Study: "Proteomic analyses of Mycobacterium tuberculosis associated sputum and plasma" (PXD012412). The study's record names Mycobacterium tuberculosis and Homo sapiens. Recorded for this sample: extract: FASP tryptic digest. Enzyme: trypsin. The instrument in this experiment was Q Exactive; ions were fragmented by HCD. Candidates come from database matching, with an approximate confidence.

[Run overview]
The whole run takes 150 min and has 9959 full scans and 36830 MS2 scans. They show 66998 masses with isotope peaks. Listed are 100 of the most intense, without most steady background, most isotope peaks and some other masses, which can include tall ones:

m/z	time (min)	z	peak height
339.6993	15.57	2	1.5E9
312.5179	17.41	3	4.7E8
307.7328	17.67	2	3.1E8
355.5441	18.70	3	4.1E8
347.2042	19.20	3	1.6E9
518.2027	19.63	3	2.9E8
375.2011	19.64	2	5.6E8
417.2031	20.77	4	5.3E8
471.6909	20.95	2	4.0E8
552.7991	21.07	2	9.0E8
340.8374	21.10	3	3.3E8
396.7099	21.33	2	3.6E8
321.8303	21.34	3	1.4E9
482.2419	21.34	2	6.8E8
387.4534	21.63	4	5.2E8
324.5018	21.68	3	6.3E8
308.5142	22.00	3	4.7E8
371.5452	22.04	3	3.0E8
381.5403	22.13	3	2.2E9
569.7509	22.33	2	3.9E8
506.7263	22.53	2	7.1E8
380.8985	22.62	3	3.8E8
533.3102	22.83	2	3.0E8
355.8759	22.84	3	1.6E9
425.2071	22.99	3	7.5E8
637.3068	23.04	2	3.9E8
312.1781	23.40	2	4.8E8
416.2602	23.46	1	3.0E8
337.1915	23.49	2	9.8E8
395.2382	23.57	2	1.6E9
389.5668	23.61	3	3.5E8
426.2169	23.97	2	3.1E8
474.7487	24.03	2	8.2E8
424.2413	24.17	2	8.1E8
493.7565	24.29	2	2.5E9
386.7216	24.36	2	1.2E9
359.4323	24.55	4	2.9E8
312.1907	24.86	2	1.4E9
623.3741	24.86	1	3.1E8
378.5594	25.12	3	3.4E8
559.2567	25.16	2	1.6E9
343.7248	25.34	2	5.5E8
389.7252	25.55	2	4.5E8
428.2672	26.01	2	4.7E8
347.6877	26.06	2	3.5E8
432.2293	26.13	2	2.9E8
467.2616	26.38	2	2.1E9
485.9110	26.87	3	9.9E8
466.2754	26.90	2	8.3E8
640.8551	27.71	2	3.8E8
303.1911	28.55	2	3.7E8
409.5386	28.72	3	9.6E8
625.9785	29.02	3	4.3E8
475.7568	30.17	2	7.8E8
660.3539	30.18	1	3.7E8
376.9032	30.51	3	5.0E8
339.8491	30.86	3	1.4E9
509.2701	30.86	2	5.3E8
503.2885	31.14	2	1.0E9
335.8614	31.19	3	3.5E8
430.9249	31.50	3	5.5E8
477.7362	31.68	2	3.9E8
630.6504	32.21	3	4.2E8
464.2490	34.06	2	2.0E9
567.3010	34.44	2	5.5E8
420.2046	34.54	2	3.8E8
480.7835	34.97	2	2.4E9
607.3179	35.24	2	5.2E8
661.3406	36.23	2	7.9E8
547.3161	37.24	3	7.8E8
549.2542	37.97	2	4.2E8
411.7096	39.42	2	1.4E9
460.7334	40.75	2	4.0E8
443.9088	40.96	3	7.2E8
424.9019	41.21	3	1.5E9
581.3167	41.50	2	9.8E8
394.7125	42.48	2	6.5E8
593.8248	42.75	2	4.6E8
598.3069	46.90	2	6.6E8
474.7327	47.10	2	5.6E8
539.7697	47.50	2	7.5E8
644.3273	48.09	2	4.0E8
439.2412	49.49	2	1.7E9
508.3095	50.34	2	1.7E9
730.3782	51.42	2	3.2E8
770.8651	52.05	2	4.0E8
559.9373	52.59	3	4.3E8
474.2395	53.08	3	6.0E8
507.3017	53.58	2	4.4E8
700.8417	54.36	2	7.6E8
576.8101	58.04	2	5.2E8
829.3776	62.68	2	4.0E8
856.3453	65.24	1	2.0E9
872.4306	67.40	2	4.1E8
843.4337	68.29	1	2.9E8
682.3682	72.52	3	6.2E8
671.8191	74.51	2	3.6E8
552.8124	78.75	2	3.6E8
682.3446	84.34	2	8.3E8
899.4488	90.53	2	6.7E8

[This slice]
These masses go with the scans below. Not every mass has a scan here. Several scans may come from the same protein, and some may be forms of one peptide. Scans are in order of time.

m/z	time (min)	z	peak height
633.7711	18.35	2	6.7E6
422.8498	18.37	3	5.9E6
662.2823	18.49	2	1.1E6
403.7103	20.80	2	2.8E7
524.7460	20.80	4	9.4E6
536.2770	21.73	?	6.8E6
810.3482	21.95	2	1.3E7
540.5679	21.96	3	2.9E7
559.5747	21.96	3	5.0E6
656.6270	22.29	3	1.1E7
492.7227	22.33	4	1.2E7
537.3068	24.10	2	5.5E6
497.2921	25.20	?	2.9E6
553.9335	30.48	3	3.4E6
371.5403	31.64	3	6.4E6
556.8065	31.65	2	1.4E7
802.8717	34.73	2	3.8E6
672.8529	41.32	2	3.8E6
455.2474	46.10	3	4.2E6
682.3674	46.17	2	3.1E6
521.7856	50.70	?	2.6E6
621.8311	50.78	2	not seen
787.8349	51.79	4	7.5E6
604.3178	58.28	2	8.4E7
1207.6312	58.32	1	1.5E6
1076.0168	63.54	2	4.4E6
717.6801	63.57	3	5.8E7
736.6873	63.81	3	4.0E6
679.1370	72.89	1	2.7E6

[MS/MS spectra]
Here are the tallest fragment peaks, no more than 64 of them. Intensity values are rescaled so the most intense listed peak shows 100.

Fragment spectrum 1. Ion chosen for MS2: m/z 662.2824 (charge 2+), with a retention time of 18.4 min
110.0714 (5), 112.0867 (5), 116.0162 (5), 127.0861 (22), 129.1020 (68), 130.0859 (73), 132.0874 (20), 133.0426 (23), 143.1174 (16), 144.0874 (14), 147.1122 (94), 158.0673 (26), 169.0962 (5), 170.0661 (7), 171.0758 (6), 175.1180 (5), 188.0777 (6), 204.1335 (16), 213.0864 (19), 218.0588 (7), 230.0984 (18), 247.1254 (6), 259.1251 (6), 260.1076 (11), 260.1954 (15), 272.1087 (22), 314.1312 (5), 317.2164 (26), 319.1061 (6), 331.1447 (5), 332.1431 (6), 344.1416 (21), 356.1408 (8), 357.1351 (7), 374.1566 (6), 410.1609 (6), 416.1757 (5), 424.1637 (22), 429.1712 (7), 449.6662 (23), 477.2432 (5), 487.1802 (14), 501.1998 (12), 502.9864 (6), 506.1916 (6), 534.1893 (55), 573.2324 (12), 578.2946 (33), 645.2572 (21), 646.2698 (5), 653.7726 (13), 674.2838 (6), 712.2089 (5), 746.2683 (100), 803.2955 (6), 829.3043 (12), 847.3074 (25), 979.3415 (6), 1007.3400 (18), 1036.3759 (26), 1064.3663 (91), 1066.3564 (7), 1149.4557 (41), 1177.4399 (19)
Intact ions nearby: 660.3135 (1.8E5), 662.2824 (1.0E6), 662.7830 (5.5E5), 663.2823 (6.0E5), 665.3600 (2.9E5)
Peptide call: (+57.02)-RC(+57.02)C(+57.02)PDTC(+57.02)GIK
Assignment confidence: very likely, 85%
Interpreted peaks:
imm(R-NH3)	112.0867
y1-H2O+	129.1020
y1-NH3+	130.0859
imm(C(cam))	133.0426
y1+	147.1122
int. PD	213.0864
int. C(+57.02)G	218.0588
y2+	260.1954
int. PDT	314.1312
y3+	317.2164
int. TC(+57.02)G	319.1061
b2-NH3+	357.1351
b2+	374.1566
b6++	424.1637
y4+	477.2432
a3+	506.1916
b3+	534.1893
y5+	578.2946
precursor-NH3++	653.7726
b5+	746.2683
b6-H2O+	829.3043
b6+	847.3074
b7+	1007.3400
a8+	1036.3759
b8+	1064.3663
a9+	1149.4557
b9+	1177.4399

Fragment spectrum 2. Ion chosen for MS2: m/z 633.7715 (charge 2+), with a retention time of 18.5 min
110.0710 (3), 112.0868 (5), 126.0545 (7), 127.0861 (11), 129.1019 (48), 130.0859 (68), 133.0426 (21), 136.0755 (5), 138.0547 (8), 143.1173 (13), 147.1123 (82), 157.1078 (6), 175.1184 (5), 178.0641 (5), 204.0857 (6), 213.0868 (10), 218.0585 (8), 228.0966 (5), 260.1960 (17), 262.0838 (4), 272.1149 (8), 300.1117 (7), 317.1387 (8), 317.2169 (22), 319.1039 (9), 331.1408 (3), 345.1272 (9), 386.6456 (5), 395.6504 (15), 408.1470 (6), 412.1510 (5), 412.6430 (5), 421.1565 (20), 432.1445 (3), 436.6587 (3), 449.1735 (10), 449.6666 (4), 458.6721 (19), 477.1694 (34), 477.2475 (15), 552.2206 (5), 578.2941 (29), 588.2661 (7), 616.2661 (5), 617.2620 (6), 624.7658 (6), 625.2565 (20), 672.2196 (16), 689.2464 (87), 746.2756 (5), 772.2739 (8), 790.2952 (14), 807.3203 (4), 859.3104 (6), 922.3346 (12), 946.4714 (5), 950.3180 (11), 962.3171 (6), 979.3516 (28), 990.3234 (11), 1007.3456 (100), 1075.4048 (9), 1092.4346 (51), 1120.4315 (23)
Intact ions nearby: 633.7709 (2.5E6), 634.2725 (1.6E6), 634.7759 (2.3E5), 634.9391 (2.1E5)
Relative to scan 1, this peptide measures about 57.02 Da lighter. The peaks in common include that scan's y1+, y2+, y3+, y4+ and y5+. Moved by the same mass, divided by the ion's charge: scan 1's b2+ to 317.1387, b3+ to 477.1694, b5+ to 689.2464, b6+ to 790.2952, b6++ to 395.6504.
Peptide call: RC(+57.02)C(+57.02)PDTC(+57.02)GIK
Assignment confidence: near certain, 99%
Interpreted peaks:
imm(R-NH3)	112.0868
y1-H2O+	129.1019
y1-NH3+	130.0859
imm(C(cam))	133.0426
y1+	147.1123
int. PD	213.0868
int. C(+57.02)G	218.0585
y2+	260.1960
int. TC(+57.02)	262.0838
b2-NH3+	300.1117
b2+	317.1387
y3+	317.2169
int. TC(+57.02)G	319.1039
int. C(+57.02)GI	331.1408
b5++	345.1272
b6-H2O++	386.6456
b6++	395.6504
a3+	449.1735
b3+	477.1694
y4+	477.2475
y5+	578.2941
precursor-H2O++	624.7658
precursor-NH3++	625.2565
b5-NH3+	672.2196
b5+	689.2464
b6+	790.2952
a7+	922.3346
b7+	950.3180
a8+	979.3516
b8-NH3+	990.3234
b8+	1007.3456
a9+	1092.4346
b9+	1120.4315

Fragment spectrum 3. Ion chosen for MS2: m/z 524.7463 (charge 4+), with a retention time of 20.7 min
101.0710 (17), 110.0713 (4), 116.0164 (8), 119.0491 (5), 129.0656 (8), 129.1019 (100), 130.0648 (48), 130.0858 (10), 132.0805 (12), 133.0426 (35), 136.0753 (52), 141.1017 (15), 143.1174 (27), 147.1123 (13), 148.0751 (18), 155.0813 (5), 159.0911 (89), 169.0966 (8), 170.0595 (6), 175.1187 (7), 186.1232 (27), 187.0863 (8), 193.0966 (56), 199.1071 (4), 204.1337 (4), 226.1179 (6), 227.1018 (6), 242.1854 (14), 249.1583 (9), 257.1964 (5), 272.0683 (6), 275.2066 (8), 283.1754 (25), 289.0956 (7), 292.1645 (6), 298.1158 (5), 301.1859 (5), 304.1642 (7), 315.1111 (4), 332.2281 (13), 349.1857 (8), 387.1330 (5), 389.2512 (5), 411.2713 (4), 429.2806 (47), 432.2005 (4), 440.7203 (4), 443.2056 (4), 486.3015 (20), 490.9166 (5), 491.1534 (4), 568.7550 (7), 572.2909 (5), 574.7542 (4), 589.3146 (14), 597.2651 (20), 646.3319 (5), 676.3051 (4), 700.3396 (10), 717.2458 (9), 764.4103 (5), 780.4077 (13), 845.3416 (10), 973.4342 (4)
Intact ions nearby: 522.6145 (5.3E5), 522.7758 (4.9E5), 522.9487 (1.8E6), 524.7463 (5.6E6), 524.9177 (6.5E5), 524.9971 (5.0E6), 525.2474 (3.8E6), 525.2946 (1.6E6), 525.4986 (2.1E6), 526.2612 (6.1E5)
Peptide call: (+57.02)-YKKPEC(+57.02)QSDWQC(+57.02)PGKK
Assignment confidence: long shot, 35%
Other possibilities: YKKPE(+57.02)C(+57.02)QSDWQC(+57.02)PGKK (long shot, 15%); YK(+57.02)KPEC(+57.02)QSDWQC(+57.02)PGKK (long shot, 10%); YKK(+57.02)PEC(+57.02)QSDWQC(+57.02)PGKK (long shot, 5%)
The site of the modification is ambiguous.
Interpreted peaks, assuming the first:
imm(Q)	101.0710
y1-H2O+	129.1019
y1-NH3+	130.0858
imm(C(cam))	133.0426
imm(Y)	136.0753
y1+	147.1123
imm(W)	159.0911
a1+	193.0966
y2-H2O+	257.1964
y2+	275.2066
int. PGK	283.1754
int. C(+57.02)PG	315.1111
y3+	332.2281
b2+	349.1857
int. PEC(+57.02)	387.1330
y4-H2O+	411.2713
y4+	429.2806
int. C(+57.02)PGK	443.2056
int. C(+57.02)QSD	491.1534
y5+	589.3146
b9++	597.2651
y6-NH3+	700.3396
int. PEC(+57.02)QSD	717.2458

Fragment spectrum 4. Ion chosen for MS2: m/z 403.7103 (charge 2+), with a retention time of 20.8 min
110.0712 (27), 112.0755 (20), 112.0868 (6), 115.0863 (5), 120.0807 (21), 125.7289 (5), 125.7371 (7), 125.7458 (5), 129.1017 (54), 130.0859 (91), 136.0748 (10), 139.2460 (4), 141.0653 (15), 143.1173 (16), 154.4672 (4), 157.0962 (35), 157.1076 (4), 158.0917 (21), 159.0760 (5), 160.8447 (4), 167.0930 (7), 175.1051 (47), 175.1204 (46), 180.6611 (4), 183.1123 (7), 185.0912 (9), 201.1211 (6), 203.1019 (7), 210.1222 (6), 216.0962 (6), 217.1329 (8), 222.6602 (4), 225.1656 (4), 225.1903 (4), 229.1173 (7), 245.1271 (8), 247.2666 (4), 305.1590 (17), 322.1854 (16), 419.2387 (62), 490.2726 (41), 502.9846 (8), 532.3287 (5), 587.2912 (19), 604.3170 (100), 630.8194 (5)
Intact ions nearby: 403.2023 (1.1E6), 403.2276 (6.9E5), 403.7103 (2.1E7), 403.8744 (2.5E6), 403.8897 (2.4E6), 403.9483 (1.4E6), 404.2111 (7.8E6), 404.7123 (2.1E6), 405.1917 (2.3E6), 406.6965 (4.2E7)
Peptide call: TTNAPFR
Assignment confidence: near certain, 99%
Interpreted peaks:
imm(R-NH3)	112.0868
imm(F)	120.0807
y1-H2O+	157.1076
y1-NH3+	158.0917
a2+	175.1051
y1+	175.1204
b2-H2O+	185.0912
b2+	203.1019
int. TN	216.0962
int. PF-CO	217.1329
int. PF	245.1271
y2-NH3+	305.1590
y2+	322.1854
y3+	419.2387
y4+	490.2726
y5-NH3+	587.2912
y5+	604.3170

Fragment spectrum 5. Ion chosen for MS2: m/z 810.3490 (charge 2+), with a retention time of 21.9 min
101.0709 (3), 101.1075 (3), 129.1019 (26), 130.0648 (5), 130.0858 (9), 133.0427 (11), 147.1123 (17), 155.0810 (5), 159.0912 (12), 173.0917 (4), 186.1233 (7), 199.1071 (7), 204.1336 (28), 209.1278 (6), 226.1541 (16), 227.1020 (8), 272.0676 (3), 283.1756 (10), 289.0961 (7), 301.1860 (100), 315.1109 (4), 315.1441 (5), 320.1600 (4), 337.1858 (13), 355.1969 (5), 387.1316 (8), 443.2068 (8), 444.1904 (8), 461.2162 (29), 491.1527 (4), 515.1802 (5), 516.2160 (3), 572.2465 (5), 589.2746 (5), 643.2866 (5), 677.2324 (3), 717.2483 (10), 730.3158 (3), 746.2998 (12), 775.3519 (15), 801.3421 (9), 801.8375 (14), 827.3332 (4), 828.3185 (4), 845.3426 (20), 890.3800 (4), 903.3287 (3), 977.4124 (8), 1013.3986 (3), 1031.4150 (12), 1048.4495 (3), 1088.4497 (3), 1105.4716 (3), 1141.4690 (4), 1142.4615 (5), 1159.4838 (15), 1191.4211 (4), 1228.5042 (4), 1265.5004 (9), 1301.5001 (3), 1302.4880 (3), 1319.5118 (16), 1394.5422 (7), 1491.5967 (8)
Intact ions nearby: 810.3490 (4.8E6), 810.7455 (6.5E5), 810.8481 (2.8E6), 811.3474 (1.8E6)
Peptide call: KPEC(+57.02)QSDWQC(+57.02)PGK
Assignment confidence: near certain, 99%
Interpreted peaks:
imm(Q)	101.0709
a1+	101.1075
y1-H2O+	129.1019
y1-NH3+	130.0858
imm(C(cam))	133.0427
y1+	147.1123
int. PG	155.0810
imm(W)	159.0912
y2-H2O+	186.1233
int. PE-CO	199.1071
y2+	204.1336
b2-NH3+	209.1278
b2+	226.1541
int. PE	227.1020
y3-H2O+	283.1756
int. C(+57.02)Q	289.0961
y3+	301.1860
int. C(+57.02)PG	315.1109
int. WQ	315.1441
b3-H2O+	337.1858
b3+	355.1969
int. PEC(+57.02)	387.1316
y4-H2O+	443.2068
y4-NH3+	444.1904
y4+	461.2162
int. C(+57.02)QSD	491.1527
b8++	516.2160
y5-NH3+	572.2465
y5+	589.2746
b5+	643.2866
int. PEC(+57.02)QSD	717.2483
b6+	730.3158
y12++	746.2998
y6+	775.3519
precursor-H2O++	801.3421
precursor-NH3++	801.8375
b7-H2O+	827.3332
b7-NH3+	828.3185
b7+	845.3426
y7+	890.3800
y8+	977.4124
b8+	1031.4150
y9-NH3+	1088.4497
y9+	1105.4716
b9-H2O+	1141.4690
b9-NH3+	1142.4615
b9+	1159.4838
y10+	1265.5004
b10-H2O+	1301.5001
b10-NH3+	1302.4880
b10+	1319.5118
y11+	1394.5422
y12+	1491.5967

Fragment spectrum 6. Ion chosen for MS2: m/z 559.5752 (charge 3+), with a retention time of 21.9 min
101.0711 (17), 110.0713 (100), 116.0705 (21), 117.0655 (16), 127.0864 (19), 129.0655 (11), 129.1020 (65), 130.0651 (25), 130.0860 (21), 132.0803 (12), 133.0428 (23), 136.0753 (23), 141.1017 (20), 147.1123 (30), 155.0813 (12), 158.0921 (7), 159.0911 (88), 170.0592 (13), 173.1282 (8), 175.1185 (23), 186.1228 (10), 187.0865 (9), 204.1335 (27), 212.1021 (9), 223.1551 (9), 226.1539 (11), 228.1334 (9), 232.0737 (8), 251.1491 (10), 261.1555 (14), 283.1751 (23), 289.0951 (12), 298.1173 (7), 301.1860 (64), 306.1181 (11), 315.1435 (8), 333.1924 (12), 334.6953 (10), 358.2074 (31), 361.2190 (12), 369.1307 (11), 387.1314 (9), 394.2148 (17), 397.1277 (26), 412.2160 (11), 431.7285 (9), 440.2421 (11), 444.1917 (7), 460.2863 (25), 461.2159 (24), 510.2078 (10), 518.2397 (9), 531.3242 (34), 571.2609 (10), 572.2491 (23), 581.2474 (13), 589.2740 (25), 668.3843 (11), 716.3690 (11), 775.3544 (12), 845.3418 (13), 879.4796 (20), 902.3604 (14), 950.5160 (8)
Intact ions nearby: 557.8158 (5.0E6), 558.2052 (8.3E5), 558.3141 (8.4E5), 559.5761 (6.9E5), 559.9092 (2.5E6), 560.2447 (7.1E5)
Compared with scan 5, the neutral mass is about 57.02 Da heavier. The peaks in common include scan 5's b2+, y1+, y2+, y3+, y4+, y5+ and y6+. Shifted by that mass: scan 5's b3+ to 412.2160, b7+ to 902.3604.
Peptide call: KPE(+57.02)C(+57.02)QSDWQC(+57.02)PGK
Assignment confidence: toss-up, 50%
Other possibilities: (+57.02)-KPEC(+57.02)QSDWQC(+57.02)PGK (long shot, 15%); KPEC(+57.02)QSD(+57.02)WQC(+57.02)PGK (long shot, 5%)
The site of the modification is ambiguous.
Interpreted peaks, assuming the first:
imm(Q)	101.0711
y1-H2O+	129.1020
y1-NH3+	130.0860
imm(C(cam))	133.0428
y1+	147.1123
imm(W)	159.0911
y2-H2O+	186.1228
y2+	204.1335
b2+	226.1539
y3-H2O+	283.1751
y3+	301.1860
b3+	412.2160
y4-NH3+	444.1917
y4+	461.2159
b4+	572.2491
y5+	589.2740
y6+	775.3544
b7+	902.3604

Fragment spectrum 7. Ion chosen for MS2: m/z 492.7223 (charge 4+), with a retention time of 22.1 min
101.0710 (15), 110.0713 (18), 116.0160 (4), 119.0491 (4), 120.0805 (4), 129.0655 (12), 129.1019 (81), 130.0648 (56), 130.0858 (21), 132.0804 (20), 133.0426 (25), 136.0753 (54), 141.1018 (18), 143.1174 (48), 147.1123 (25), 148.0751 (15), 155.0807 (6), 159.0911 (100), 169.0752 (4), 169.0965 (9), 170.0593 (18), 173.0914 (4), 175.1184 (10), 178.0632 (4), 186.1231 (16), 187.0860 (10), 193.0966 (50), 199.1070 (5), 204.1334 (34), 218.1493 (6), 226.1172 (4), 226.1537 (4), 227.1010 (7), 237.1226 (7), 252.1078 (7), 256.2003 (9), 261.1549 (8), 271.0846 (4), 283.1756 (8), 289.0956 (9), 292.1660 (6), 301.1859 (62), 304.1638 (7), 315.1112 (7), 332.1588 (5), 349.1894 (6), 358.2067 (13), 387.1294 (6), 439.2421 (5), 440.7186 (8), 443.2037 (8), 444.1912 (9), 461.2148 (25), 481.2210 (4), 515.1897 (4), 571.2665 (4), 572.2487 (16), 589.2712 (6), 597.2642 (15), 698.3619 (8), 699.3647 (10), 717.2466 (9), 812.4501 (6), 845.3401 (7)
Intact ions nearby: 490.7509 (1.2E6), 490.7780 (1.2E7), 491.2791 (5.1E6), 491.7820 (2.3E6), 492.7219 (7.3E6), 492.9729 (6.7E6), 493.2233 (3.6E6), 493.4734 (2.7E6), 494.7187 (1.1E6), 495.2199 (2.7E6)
Against scan 5, the neutral mass is about 348.18 Da heavier. The peaks in common include that scan's y1+, y2+, y3+, y4+ and y5+.
Peptide call: (+57.02)-YKKPEC(+57.02)QSDWQC(+57.02)PGK
Assignment confidence: toss-up, 55%
Other possibilities: YKKPE(+57.02)C(+57.02)QSDWQC(+57.02)PGK (long shot, 5%)
The site of the modification is ambiguous.
Interpreted peaks, assuming the first:
imm(Q)	101.0710
y1-H2O+	129.1019
y1-NH3+	130.0858
imm(C(cam))	133.0426
imm(Y)	136.0753
y1+	147.1123
int. PG	155.0807
imm(W)	159.0911
y2-H2O+	186.1231
a1+	193.0966
int. PE-CO	199.1070
y2+	204.1334
int. KP	226.1537
int. PE	227.1010
y3-H2O+	283.1756
int. C(+57.02)Q	289.0956
y3+	301.1859
int. C(+57.02)PG	315.1112
b2-NH3+	332.1588
b2+	349.1894
int. PEC(+57.02)	387.1294
y4-H2O+	443.2037
y4-NH3+	444.1912
y4+	461.2148
int. PEC(+57.02)Q	515.1897
y5-NH3+	572.2487
y5+	589.2712
b9++	597.2642
int. PEC(+57.02)QSD	717.2466

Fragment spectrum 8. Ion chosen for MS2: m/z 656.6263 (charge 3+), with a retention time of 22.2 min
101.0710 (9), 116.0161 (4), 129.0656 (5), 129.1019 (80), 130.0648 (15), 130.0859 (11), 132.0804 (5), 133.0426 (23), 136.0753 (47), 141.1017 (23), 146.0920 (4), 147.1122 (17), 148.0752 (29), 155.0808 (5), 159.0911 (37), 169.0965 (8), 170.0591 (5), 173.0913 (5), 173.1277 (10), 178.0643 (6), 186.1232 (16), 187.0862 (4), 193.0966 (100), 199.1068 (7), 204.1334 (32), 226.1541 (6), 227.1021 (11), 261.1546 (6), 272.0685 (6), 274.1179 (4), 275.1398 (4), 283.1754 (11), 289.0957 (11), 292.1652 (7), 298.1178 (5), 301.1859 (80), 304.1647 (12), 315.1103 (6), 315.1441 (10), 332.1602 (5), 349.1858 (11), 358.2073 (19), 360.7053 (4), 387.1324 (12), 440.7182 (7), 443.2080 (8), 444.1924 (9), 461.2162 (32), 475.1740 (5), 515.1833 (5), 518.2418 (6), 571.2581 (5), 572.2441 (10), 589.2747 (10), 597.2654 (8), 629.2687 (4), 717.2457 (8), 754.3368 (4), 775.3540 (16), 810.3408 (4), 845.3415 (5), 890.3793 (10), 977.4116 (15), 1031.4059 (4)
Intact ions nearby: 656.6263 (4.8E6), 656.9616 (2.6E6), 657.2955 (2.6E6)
Peptide call: (+57.02)-YKKPEC(+57.02)QSDWQC(+57.02)PGK
Assignment confidence: toss-up, 45%
Other possibilities: YK(+57.02)KPEC(+57.02)QSDWQC(+57.02)PGK (long shot, 15%); YKKPE(+57.02)C(+57.02)QSDWQC(+57.02)PGK (long shot, 5%)
The site of the modification is ambiguous.
Interpreted peaks, assuming the first:
imm(Q)	101.0710
y1-H2O+	129.1019
y1-NH3+	130.0859
imm(C(cam))	133.0426
imm(Y)	136.0753
y1+	147.1122
int. PG	155.0808
imm(W)	159.0911
y2-H2O+	186.1232
a1+	193.0966
int. PE-CO	199.1068
y2+	204.1334
int. KP	226.1541
int. PE	227.1021
y3-H2O+	283.1754
int. C(+57.02)Q	289.0957
y3+	301.1859
int. C(+57.02)PG	315.1103
int. WQ	315.1441
b2-NH3+	332.1602
b2+	349.1858
int. PEC(+57.02)	387.1324
y4-H2O+	443.2080
y4-NH3+	444.1924
y4+	461.2162
int. WQC(+57.02)	475.1740
y5-NH3+	572.2441
y5+	589.2747
b9++	597.2654
int. PEC(+57.02)QSD	717.2457
b11++	754.3368
y6+	775.3540
y13++	810.3408
y7+	890.3793
y8+	977.4116

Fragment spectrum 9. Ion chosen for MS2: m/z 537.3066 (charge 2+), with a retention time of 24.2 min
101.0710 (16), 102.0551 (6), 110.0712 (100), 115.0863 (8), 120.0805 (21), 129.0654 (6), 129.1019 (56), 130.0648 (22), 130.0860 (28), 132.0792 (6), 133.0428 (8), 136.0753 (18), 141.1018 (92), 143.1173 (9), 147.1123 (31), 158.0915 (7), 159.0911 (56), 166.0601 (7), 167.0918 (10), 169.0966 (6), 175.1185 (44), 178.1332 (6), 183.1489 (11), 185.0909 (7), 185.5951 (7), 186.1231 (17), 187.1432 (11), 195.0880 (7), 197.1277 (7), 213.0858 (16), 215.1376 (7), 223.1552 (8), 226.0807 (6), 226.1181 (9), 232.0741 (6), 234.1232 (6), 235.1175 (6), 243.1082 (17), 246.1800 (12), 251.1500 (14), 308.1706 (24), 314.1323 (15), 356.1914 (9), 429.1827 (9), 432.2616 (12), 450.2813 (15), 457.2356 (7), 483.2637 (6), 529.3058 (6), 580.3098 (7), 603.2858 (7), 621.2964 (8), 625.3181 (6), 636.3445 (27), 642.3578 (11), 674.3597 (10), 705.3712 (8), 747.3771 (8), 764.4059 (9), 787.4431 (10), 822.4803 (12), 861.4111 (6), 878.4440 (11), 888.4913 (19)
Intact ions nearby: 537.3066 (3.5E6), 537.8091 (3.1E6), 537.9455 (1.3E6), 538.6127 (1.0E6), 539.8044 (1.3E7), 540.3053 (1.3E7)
Peptide call: (+57.02)-KTINQWVK
Assignment confidence: toss-up, 60%
Other possibilities: K(+57.02)TINQWVK (long shot, 30%)
The site of the modification is ambiguous.
Interpreted peaks, assuming the first:
imm(Q)	101.0710
y1-H2O+	129.1019
y1-NH3+	130.0860
y1+	147.1123
imm(W)	159.0911
b1+	186.1231
y2+	246.1800
int. INQ	356.1914
y3+	432.2616
int. TINQ	457.2356
b5+	642.3578
y5+	674.3597
y6+	787.4431
y7+	888.4913

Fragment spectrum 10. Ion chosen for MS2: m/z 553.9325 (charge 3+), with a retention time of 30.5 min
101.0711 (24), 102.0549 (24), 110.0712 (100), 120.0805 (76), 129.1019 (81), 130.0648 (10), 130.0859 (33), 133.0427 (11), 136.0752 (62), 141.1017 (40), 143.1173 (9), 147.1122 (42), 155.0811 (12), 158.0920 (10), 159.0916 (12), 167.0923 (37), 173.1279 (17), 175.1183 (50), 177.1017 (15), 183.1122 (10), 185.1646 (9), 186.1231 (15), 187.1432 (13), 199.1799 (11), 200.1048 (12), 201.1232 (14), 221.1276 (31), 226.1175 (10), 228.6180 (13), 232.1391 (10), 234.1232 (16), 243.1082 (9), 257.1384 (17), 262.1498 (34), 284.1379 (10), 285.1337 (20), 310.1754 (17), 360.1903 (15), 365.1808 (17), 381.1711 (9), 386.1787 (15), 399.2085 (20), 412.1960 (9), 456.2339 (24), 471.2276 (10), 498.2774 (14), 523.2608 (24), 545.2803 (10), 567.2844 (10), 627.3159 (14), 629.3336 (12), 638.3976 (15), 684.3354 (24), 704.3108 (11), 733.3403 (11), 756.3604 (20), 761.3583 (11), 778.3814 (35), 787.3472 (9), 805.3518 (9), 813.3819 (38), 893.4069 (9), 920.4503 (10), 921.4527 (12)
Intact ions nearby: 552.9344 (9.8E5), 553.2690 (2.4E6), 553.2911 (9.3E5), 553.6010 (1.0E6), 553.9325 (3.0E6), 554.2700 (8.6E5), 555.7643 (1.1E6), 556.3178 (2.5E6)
Peptide call: no confident match

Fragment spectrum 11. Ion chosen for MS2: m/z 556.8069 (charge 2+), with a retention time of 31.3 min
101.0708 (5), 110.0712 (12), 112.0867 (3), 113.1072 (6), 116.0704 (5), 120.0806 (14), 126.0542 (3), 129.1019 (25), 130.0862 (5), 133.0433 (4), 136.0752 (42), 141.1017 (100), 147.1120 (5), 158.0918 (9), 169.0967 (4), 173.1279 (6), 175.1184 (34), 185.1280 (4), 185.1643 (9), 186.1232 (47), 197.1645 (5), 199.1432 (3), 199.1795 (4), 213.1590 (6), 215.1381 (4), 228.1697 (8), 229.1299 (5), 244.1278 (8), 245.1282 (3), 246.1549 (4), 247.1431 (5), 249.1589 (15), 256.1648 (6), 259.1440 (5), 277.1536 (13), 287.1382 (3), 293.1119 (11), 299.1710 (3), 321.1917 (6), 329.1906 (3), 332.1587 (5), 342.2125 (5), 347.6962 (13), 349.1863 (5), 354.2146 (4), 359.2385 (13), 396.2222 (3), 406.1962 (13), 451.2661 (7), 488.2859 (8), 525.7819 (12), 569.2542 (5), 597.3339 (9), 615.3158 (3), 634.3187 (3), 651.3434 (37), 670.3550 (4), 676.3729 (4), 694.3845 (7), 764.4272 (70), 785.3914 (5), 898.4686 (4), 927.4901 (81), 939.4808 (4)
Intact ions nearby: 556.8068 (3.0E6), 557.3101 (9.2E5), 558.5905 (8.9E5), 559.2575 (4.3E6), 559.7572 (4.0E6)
Peptide call: GKYLYEIAR
Assignment confidence: near certain, 99%
Interpreted peaks:
imm(R-NH3)	112.0867
imm(Y)	136.0752
y1-NH3+	158.0918
b2-NH3+	169.0967
y1+	175.1184
int. IA	185.1280
b2+	186.1232
y2-NH3+	229.1299
y2+	246.1549
int. YL-CO	249.1589
int. YL	277.1536
int. YE	293.1119
a3+	321.1917
b3-NH3+	332.1587
y3-NH3+	342.2125
b3+	349.1863
y3+	359.2385
int. LYE	406.1962
y4+	488.2859
int. YLYE	569.2542
y5-NH3+	634.3187
y5+	651.3434
y6+	764.4272
y7+	927.4901

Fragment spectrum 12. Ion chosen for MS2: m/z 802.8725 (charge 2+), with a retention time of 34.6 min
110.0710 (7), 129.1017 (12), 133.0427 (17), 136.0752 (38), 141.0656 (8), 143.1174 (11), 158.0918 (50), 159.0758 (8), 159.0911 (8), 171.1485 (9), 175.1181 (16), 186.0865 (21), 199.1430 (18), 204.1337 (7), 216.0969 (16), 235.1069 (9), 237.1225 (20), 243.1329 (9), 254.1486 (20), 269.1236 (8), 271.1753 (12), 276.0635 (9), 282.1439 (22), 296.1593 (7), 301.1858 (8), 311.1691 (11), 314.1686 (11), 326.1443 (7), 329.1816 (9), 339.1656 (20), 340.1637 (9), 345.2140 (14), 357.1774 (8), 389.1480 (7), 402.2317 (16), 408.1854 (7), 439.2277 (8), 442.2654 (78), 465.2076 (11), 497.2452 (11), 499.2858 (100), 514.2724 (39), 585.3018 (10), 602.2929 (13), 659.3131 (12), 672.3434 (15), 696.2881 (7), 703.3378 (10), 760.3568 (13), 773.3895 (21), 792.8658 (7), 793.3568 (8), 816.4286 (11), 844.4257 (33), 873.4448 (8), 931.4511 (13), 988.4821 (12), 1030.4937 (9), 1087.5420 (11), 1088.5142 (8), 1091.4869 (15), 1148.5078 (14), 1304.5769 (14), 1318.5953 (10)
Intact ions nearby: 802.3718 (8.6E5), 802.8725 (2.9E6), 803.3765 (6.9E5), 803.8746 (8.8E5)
Peptide call: (+57.02)-GATGGLC(+57.02)DLTC(+57.02)PPTK
Assignment confidence: likely, 70%
Interpreted peaks:
y1-H2O+	129.1017
imm(C(cam))	133.0427
a2+	158.0918
b2+	186.0865
int. TGG	216.0969
b3-H2O+	269.1236
int. PPT	296.1593
b4-H2O+	326.1443
int. TGGL	329.1816
y3+	345.2140
int. LC(+57.02)D	389.1480
y4+	442.2654
y5+	602.2929
y6+	703.3378
y7+	816.4286
y8+	931.4511
y9+	1091.4869
y12+	1318.5953

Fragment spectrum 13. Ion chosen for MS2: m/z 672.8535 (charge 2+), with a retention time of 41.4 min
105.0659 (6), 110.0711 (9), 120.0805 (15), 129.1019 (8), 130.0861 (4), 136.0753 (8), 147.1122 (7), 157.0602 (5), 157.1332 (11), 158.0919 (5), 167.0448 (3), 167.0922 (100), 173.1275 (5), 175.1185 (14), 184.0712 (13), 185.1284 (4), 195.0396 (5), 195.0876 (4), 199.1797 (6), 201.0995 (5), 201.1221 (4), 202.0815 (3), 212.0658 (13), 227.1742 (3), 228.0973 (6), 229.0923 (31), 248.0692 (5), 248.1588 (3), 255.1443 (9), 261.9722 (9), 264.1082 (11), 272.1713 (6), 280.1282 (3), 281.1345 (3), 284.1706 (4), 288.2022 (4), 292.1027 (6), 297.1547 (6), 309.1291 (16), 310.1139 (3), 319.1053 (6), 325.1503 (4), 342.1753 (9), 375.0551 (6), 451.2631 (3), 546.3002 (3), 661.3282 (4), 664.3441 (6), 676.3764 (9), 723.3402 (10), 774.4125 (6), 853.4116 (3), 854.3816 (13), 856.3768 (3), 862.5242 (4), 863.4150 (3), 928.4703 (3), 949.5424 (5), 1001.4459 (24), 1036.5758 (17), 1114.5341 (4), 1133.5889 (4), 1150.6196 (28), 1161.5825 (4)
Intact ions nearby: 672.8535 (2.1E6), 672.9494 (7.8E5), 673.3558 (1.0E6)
Peptide call: H(+57.02)NSSGSILFLGR
Assignment confidence: likely, 75%
Other possibilities: (+57.02)-HNSSGSILFLGR (long shot, 15%)
The site of the modification is ambiguous.
Interpreted peaks, assuming the first:
imm(H)	110.0711
imm(F)	120.0805
y1-NH3+	158.0919
a1+	167.0922
int. SI-CO	173.1275
y1+	175.1185
int. NS-H2O	184.0712
int. IL-CO	199.1797
int. SI	201.1221
int. NS	202.0815
int. IL	227.1742
a2+	281.1345
b2-NH3+	292.1027
b2+	309.1291
precursor-NH3++	664.3441
b8+	853.4116
y9+	949.5424
y10+	1036.5758
y11-NH3+	1133.5889
y11+	1150.6196

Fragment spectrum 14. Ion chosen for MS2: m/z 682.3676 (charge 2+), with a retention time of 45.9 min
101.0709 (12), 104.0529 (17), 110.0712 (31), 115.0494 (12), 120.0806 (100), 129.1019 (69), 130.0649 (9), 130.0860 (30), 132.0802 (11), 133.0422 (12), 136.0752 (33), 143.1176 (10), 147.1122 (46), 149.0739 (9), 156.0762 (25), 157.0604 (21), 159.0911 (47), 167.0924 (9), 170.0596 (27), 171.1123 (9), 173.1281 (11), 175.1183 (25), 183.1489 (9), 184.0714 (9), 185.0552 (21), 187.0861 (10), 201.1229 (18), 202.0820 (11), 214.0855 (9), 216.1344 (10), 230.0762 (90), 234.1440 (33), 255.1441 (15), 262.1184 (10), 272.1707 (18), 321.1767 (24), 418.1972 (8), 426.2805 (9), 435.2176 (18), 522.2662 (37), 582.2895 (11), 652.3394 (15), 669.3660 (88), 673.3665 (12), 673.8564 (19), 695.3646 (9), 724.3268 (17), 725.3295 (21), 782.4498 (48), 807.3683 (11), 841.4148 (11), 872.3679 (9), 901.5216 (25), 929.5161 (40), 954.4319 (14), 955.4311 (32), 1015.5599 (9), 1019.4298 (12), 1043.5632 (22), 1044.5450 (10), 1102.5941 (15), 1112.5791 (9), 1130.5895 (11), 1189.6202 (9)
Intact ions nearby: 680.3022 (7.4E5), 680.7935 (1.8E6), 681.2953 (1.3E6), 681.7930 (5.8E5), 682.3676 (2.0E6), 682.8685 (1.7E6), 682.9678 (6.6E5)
Peptide call: RLGVQDLFNSSK
Assignment confidence: near certain, 99%
Interpreted peaks:
imm(Q)	101.0709
imm(F)	120.0806
y1-H2O+	129.1019
y1-NH3+	130.0860
int. LG-CO	143.1176
y1+	147.1122
int. LG	171.1123
int. NS-H2O	184.0714
int. NS	202.0820
y2-H2O+	216.1344
y2+	234.1440
int. FN	262.1184
y3+	321.1767
b4+	426.2805
y4+	435.2176
y5+	582.2895
b6-NH3+	652.3394
b6+	669.3660
precursor-H2O++	673.3665
precursor-NH3++	673.8564
y6+	695.3646
b7+	782.4498
a8+	901.5216
b8+	929.5161
a9+	1015.5599
b9+	1043.5632
a10+	1102.5941
b10-H2O+	1112.5791
b10+	1130.5895
y11-H2O+	1189.6202

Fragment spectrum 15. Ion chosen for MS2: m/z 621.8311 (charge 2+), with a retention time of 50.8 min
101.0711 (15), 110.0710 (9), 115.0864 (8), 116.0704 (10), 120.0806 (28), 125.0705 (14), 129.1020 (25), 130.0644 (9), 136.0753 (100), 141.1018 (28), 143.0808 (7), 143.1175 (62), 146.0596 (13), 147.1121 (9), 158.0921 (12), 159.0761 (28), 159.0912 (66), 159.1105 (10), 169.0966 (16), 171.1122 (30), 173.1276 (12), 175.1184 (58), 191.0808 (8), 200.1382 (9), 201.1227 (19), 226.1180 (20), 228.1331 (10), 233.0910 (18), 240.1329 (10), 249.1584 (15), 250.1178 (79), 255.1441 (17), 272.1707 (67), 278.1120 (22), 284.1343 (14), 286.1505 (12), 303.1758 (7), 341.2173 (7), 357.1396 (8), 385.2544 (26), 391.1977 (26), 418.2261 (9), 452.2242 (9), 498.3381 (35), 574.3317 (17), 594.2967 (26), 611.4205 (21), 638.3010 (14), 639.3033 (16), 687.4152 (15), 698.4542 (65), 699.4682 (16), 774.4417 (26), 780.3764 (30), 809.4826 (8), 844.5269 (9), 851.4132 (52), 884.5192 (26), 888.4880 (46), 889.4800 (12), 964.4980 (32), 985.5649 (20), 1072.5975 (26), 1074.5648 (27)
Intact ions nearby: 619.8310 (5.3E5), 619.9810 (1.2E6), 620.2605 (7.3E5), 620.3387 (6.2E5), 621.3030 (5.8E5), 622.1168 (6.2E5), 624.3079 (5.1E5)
Peptide call: APWNSLSLAQR
Assignment confidence: near certain, 99%
Interpreted peaks:
imm(Q)	101.0711
a2+	141.1018
y1-NH3+	158.0921
imm(W)	159.0912
b2+	169.0966
y1+	175.1184
y2-NH3+	286.1505
y2+	303.1758
y5+	574.3317
y6+	687.4152
y7+	774.4417
y8+	888.4880
y9+	1074.5648

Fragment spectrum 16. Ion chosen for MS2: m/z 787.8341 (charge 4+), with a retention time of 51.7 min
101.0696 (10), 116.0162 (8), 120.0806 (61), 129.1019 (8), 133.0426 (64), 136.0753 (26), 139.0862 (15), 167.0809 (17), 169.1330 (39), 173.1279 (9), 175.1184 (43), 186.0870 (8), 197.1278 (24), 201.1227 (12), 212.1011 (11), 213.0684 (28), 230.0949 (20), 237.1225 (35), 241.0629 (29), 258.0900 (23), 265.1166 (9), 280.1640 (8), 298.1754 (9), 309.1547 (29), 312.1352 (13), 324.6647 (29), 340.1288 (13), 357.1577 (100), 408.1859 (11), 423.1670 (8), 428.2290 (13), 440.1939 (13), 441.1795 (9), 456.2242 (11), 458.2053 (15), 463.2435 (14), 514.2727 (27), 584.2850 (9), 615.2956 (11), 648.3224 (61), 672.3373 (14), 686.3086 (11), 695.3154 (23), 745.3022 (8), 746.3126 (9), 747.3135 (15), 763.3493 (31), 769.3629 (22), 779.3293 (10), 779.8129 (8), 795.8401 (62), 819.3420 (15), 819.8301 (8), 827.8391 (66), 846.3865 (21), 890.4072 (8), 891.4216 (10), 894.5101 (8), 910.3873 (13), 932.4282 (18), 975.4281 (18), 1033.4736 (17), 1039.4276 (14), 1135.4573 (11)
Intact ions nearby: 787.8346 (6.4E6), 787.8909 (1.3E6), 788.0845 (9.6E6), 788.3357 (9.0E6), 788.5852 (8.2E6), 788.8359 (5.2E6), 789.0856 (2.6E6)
Peptide call: unknown

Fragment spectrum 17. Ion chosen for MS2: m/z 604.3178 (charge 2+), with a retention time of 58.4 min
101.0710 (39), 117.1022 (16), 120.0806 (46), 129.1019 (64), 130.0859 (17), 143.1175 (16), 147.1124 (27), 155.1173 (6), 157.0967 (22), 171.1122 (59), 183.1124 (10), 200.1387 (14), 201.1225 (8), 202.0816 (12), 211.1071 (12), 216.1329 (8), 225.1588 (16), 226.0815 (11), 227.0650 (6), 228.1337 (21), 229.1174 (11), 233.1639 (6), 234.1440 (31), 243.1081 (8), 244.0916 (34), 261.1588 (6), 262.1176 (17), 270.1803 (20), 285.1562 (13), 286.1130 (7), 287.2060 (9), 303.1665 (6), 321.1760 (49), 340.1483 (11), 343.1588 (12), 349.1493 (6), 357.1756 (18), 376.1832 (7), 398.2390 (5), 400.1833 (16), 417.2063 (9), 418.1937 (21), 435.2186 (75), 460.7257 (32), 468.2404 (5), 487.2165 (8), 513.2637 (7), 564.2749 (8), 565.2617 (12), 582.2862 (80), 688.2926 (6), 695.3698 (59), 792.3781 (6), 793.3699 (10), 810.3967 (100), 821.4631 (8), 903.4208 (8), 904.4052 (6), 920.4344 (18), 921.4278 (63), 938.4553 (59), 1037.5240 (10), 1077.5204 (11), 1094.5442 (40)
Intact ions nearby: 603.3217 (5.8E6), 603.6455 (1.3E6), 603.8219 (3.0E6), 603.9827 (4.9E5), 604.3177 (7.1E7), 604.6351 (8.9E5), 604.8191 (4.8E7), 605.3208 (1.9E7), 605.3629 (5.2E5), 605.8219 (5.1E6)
Compared with scan 14, the neutral mass is about 156.10 Da lighter. Shared peaks include scan 14's y1+, y2+, y3+, y4+, y5+ and y6+. Moved by the same mass: that scan's b4+ to 270.1803 (b3+ here), b6+ to 513.2637 (b5+ here).
Peptide call: LGVQDLFNSSK
Assignment confidence: near certain, 99%
Interpreted peaks:
imm(Q)	101.0710
imm(F)	120.0806
y1-H2O+	129.1019
y1-NH3+	130.0859
a2+	143.1175
y1+	147.1124
int. GV	157.0967
b2+	171.1122
int. VQ-CO	200.1387
int. DL-CO	201.1225
int. NS	202.0816
y2-H2O+	216.1329
int. VQ	228.1337
int. DL	229.1174
int. LF-CO	233.1639
y2+	234.1440
int. QD	244.0916
int. LF	261.1588
int. FN	262.1176
b3+	270.1803
int. GVQ	285.1562
y3-H2O+	303.1665
y3+	321.1760
int. VQD	343.1588
int. FNS	349.1493
int. QDL	357.1756
int. DLF	376.1832
b4+	398.2390
int. GVQD	400.1833
y4-H2O+	417.2063
y4-NH3+	418.1937
y4+	435.2186
y8-H2O++	460.7257
b5+	513.2637
y5-H2O+	564.2749
y5-NH3+	565.2617
y5+	582.2862
y6+	695.3698
y7-NH3+	793.3699
y7+	810.3967
y8-NH3+	921.4278
y8+	938.4553
y9+	1037.5240
y10-NH3+	1077.5204
y10+	1094.5442

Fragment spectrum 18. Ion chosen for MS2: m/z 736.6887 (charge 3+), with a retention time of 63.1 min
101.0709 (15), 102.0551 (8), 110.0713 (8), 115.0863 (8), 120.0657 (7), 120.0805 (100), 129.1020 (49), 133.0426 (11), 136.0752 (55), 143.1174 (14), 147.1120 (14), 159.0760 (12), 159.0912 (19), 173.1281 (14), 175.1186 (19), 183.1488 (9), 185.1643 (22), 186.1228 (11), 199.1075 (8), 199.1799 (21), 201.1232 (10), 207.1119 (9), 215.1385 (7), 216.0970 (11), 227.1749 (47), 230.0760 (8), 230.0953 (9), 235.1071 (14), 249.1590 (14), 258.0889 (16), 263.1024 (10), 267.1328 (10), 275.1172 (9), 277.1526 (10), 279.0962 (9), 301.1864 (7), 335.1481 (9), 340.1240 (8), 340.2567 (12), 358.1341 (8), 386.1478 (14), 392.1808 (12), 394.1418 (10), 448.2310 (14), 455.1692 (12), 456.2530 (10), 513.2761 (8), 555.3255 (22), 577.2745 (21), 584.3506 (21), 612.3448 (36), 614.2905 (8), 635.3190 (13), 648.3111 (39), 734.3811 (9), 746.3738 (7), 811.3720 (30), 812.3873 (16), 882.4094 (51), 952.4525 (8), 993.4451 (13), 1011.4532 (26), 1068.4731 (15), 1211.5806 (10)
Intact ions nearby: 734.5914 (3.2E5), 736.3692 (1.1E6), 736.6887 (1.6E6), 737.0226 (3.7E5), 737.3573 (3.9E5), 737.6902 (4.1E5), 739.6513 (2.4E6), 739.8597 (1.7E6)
Peptide call: (+57.02)-GRLEVPC(+57.02)QSLEAYAELC(+57.02)R
Assignment confidence: long shot, 35%
Other possibilities: GRLE(+57.02)VPC(+57.02)QSLEAYAELC(+57.02)R (long shot, 30%)
The site of the modification is ambiguous.
Interpreted peaks, assuming the first:
imm(Q)	101.0709
imm(E)	102.0551
imm(C(cam))	133.0426
imm(Y)	136.0752
y1+	175.1186
y2+	335.1481
int. PC(+57.02)Q	386.1478
y3+	448.2310
b4+	513.2761
y4+	577.2745
a5+	584.3506
b5+	612.3448
y5+	648.3111
y6+	811.3720
y7+	882.4094
y8-H2O+	993.4451
y8+	1011.4532

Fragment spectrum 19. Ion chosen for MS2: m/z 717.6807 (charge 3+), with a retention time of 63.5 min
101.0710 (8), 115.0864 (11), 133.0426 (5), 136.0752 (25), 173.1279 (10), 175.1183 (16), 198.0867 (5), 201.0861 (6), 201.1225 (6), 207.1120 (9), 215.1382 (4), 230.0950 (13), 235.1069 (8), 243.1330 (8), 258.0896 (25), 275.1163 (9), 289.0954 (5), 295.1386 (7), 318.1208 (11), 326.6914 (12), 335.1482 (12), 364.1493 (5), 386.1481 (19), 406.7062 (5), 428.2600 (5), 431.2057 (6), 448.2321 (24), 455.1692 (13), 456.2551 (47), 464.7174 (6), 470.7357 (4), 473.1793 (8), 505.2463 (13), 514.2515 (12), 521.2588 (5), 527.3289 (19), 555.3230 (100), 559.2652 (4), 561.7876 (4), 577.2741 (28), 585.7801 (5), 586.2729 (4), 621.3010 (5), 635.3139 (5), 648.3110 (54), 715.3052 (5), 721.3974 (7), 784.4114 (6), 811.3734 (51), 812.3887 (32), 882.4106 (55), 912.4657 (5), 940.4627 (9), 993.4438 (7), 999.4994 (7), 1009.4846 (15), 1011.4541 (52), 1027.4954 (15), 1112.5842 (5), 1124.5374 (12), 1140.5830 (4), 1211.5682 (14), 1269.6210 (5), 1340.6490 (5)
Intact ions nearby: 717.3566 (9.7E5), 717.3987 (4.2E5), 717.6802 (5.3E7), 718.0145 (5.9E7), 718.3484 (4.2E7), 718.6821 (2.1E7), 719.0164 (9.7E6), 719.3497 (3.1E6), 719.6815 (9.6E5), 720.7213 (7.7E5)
Peptide call: GRLEVPC(+57.02)QSLEAYAELC(+57.02)R
Assignment confidence: near certain, 99%
Interpreted peaks:
imm(Q)	101.0710
imm(C(cam))	133.0426
imm(Y)	136.0752
int. SL-CO	173.1279
y1+	175.1183
int. EA	201.0861
int. SL	201.1225
int. AY-CO	207.1120
int. LE-CO	215.1382
int. PC(+57.02)-CO	230.0950
int. AY	235.1069
int. LE	243.1330
int. PC(+57.02)	258.0896
int. C(+57.02)Q	289.0954
y2-NH3+	318.1208
b6++	326.6914
y2+	335.1482
int. EAY	364.1493
int. PC(+57.02)Q	386.1481
b7++	406.7062
a4+	428.2600
y3-NH3+	431.2057
y3+	448.2321
b4+	456.2551
b8++	470.7357
int. PC(+57.02)QS	473.1793
b9-H2O++	505.2463
b9++	514.2515
a5+	527.3289
b5+	555.3230
y4-H2O+	559.2652
b10-H2O++	561.7876
y4+	577.2741
b11++	635.3139
y5+	648.3110
int. PC(+57.02)QSLE	715.3052
y6+	811.3734
y7+	882.4106
a8+	912.4657
b8+	940.4627
y8-H2O+	993.4438
a9+	999.4994
b9-H2O+	1009.4846
y8+	1011.4541
b9+	1027.4954
a10+	1112.5842
y9+	1124.5374
b10+	1140.5830
y10+	1211.5682
b11+	1269.6210
b12+	1340.6490

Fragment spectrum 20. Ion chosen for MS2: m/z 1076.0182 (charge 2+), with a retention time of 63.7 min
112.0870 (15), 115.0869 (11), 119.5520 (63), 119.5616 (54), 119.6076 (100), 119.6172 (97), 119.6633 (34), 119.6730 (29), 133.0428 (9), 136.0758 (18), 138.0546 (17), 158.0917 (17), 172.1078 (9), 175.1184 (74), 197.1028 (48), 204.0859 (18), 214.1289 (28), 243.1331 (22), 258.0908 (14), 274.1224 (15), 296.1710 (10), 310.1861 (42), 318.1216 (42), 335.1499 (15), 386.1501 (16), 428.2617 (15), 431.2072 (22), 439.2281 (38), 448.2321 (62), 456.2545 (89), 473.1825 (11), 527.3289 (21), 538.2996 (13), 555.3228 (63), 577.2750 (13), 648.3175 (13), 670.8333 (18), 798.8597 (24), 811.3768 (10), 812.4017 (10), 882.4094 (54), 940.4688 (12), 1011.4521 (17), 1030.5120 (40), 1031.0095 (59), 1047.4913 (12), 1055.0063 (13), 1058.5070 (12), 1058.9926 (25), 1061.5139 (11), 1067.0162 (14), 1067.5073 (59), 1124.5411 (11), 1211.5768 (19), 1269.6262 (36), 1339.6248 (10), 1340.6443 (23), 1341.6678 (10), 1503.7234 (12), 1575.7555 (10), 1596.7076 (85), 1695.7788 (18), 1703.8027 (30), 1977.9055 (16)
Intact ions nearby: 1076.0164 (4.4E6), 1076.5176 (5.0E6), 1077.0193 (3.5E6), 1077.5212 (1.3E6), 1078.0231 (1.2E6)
The same neutral mass as scan 19, at another charge and at about the same time. Recurring here: scan 19's y3+, y4+, y5+, y6+, y7+, y8+, y9+ and y10+.
Peptide call: GRLEVPC(+57.02)QSLEAYAELC(+57.02)R
Assignment confidence: near certain, 99%
Interpreted peaks:
imm(R-NH3)	112.0870
imm(C(cam))	133.0428
imm(Y)	136.0758
y1-NH3+	158.0917
y1+	175.1184
b2-NH3+	197.1028
b2+	214.1289
int. LE	243.1331
int. PC(+57.02)	258.0908
int. LC(+57.02)	274.1224
b3-NH3+	310.1861
y2-NH3+	318.1216
y2+	335.1499
int. PC(+57.02)Q	386.1501
a4+	428.2617
y3-NH3+	431.2072
b4-NH3+	439.2281
y3+	448.2321
b4+	456.2545
int. PC(+57.02)QS	473.1825
a5+	527.3289
b5-NH3+	538.2996
b5+	555.3228
y4+	577.2750
y5+	648.3175
b12++	670.8333
y13++	798.8597
y6+	811.3768
b7+	812.4017
y7+	882.4094
b8+	940.4688
y8+	1011.4521
precursor-H2O++	1067.0162
precursor-NH3++	1067.5073
y9+	1124.5411
y10+	1211.5768
b11+	1269.6262
y11+	1339.6248
b12+	1340.6443
b13+	1503.7234
y13+	1596.7076
y14+	1695.7788
b15+	1703.8027

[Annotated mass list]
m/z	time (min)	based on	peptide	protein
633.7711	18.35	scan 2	RC(+57.02)C(+57.02)PDTC(+57.02)GIK	SLPI
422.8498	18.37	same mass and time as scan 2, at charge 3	RC(+57.02)C(+57.02)PDTC(+57.02)GIK	SLPI
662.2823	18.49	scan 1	(+57.02)-RC(+57.02)C(+57.02)PDTC(+57.02)GIK	SLPI
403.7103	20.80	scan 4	TTNAPFR	SERPINB1
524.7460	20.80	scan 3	(+57.02)-YKKPEC(+57.02)QSDWQC(+57.02)PGKK (only a guess)	SLPI, if the peptide is right
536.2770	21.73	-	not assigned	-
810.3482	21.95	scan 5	KPEC(+57.02)QSDWQC(+57.02)PGK	SLPI
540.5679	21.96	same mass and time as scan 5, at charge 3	KPEC(+57.02)QSDWQC(+57.02)PGK	SLPI
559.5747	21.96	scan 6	KPE(+57.02)C(+57.02)QSDWQC(+57.02)PGK (uncertain)	SLPI, if the peptide is right
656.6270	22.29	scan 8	(+57.02)-YKKPEC(+57.02)QSDWQC(+57.02)PGK (only a guess)	SLPI, if the peptide is right
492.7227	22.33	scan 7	(+57.02)-YKKPEC(+57.02)QSDWQC(+57.02)PGK (uncertain)	SLPI, if the peptide is right
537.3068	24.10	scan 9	(+57.02)-KTINQWVK (site uncertain)	SERPINB1
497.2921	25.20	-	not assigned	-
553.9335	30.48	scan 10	not assigned	-
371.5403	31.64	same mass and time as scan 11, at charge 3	GKYLYEIAR	ALB of Bos taurus, a contaminant
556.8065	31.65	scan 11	GKYLYEIAR	ALB of Bos taurus, a contaminant
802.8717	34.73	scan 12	(+57.02)-GATGGLC(+57.02)DLTC(+57.02)PPTK (uncertain)	MUC5B, if the peptide is right
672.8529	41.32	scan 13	H(+57.02)NSSGSILFLGR (site uncertain)	SERPINB1
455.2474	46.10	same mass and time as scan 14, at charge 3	RLGVQDLFNSSK	SERPINB1
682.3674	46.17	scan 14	RLGVQDLFNSSK	SERPINB1
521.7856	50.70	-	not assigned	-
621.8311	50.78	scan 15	APWNSLSLAQR	TIMP1
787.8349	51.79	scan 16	not assigned	-
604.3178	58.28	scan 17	LGVQDLFNSSK	SERPINB1
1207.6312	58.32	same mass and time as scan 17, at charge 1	LGVQDLFNSSK	SERPINB1
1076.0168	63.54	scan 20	GRLEVPC(+57.02)QSLEAYAELC(+57.02)R	MUC5B
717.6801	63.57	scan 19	GRLEVPC(+57.02)QSLEAYAELC(+57.02)R	MUC5B
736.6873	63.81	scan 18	(+57.02)-GRLEVPC(+57.02)QSLEAYAELC(+57.02)R (only a guess)	MUC5B, if the peptide is right
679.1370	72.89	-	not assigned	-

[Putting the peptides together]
- Scans 1, 2 and 5: 2 peptides of Antileukoproteinase (SLPI, P03973). These scans cover residues 48-60 and 62-71 of its 132 residues. Scans 3, 6, 7 and 8 may belong here too.
- Scans 4, 9, 13, 14 and 17: 5 peptides of Leukocyte elastase inhibitor (SERPINB1, P30740). These scans cover residues 130-137, 180-186, 290-301 and 364-375 of its 379 residues.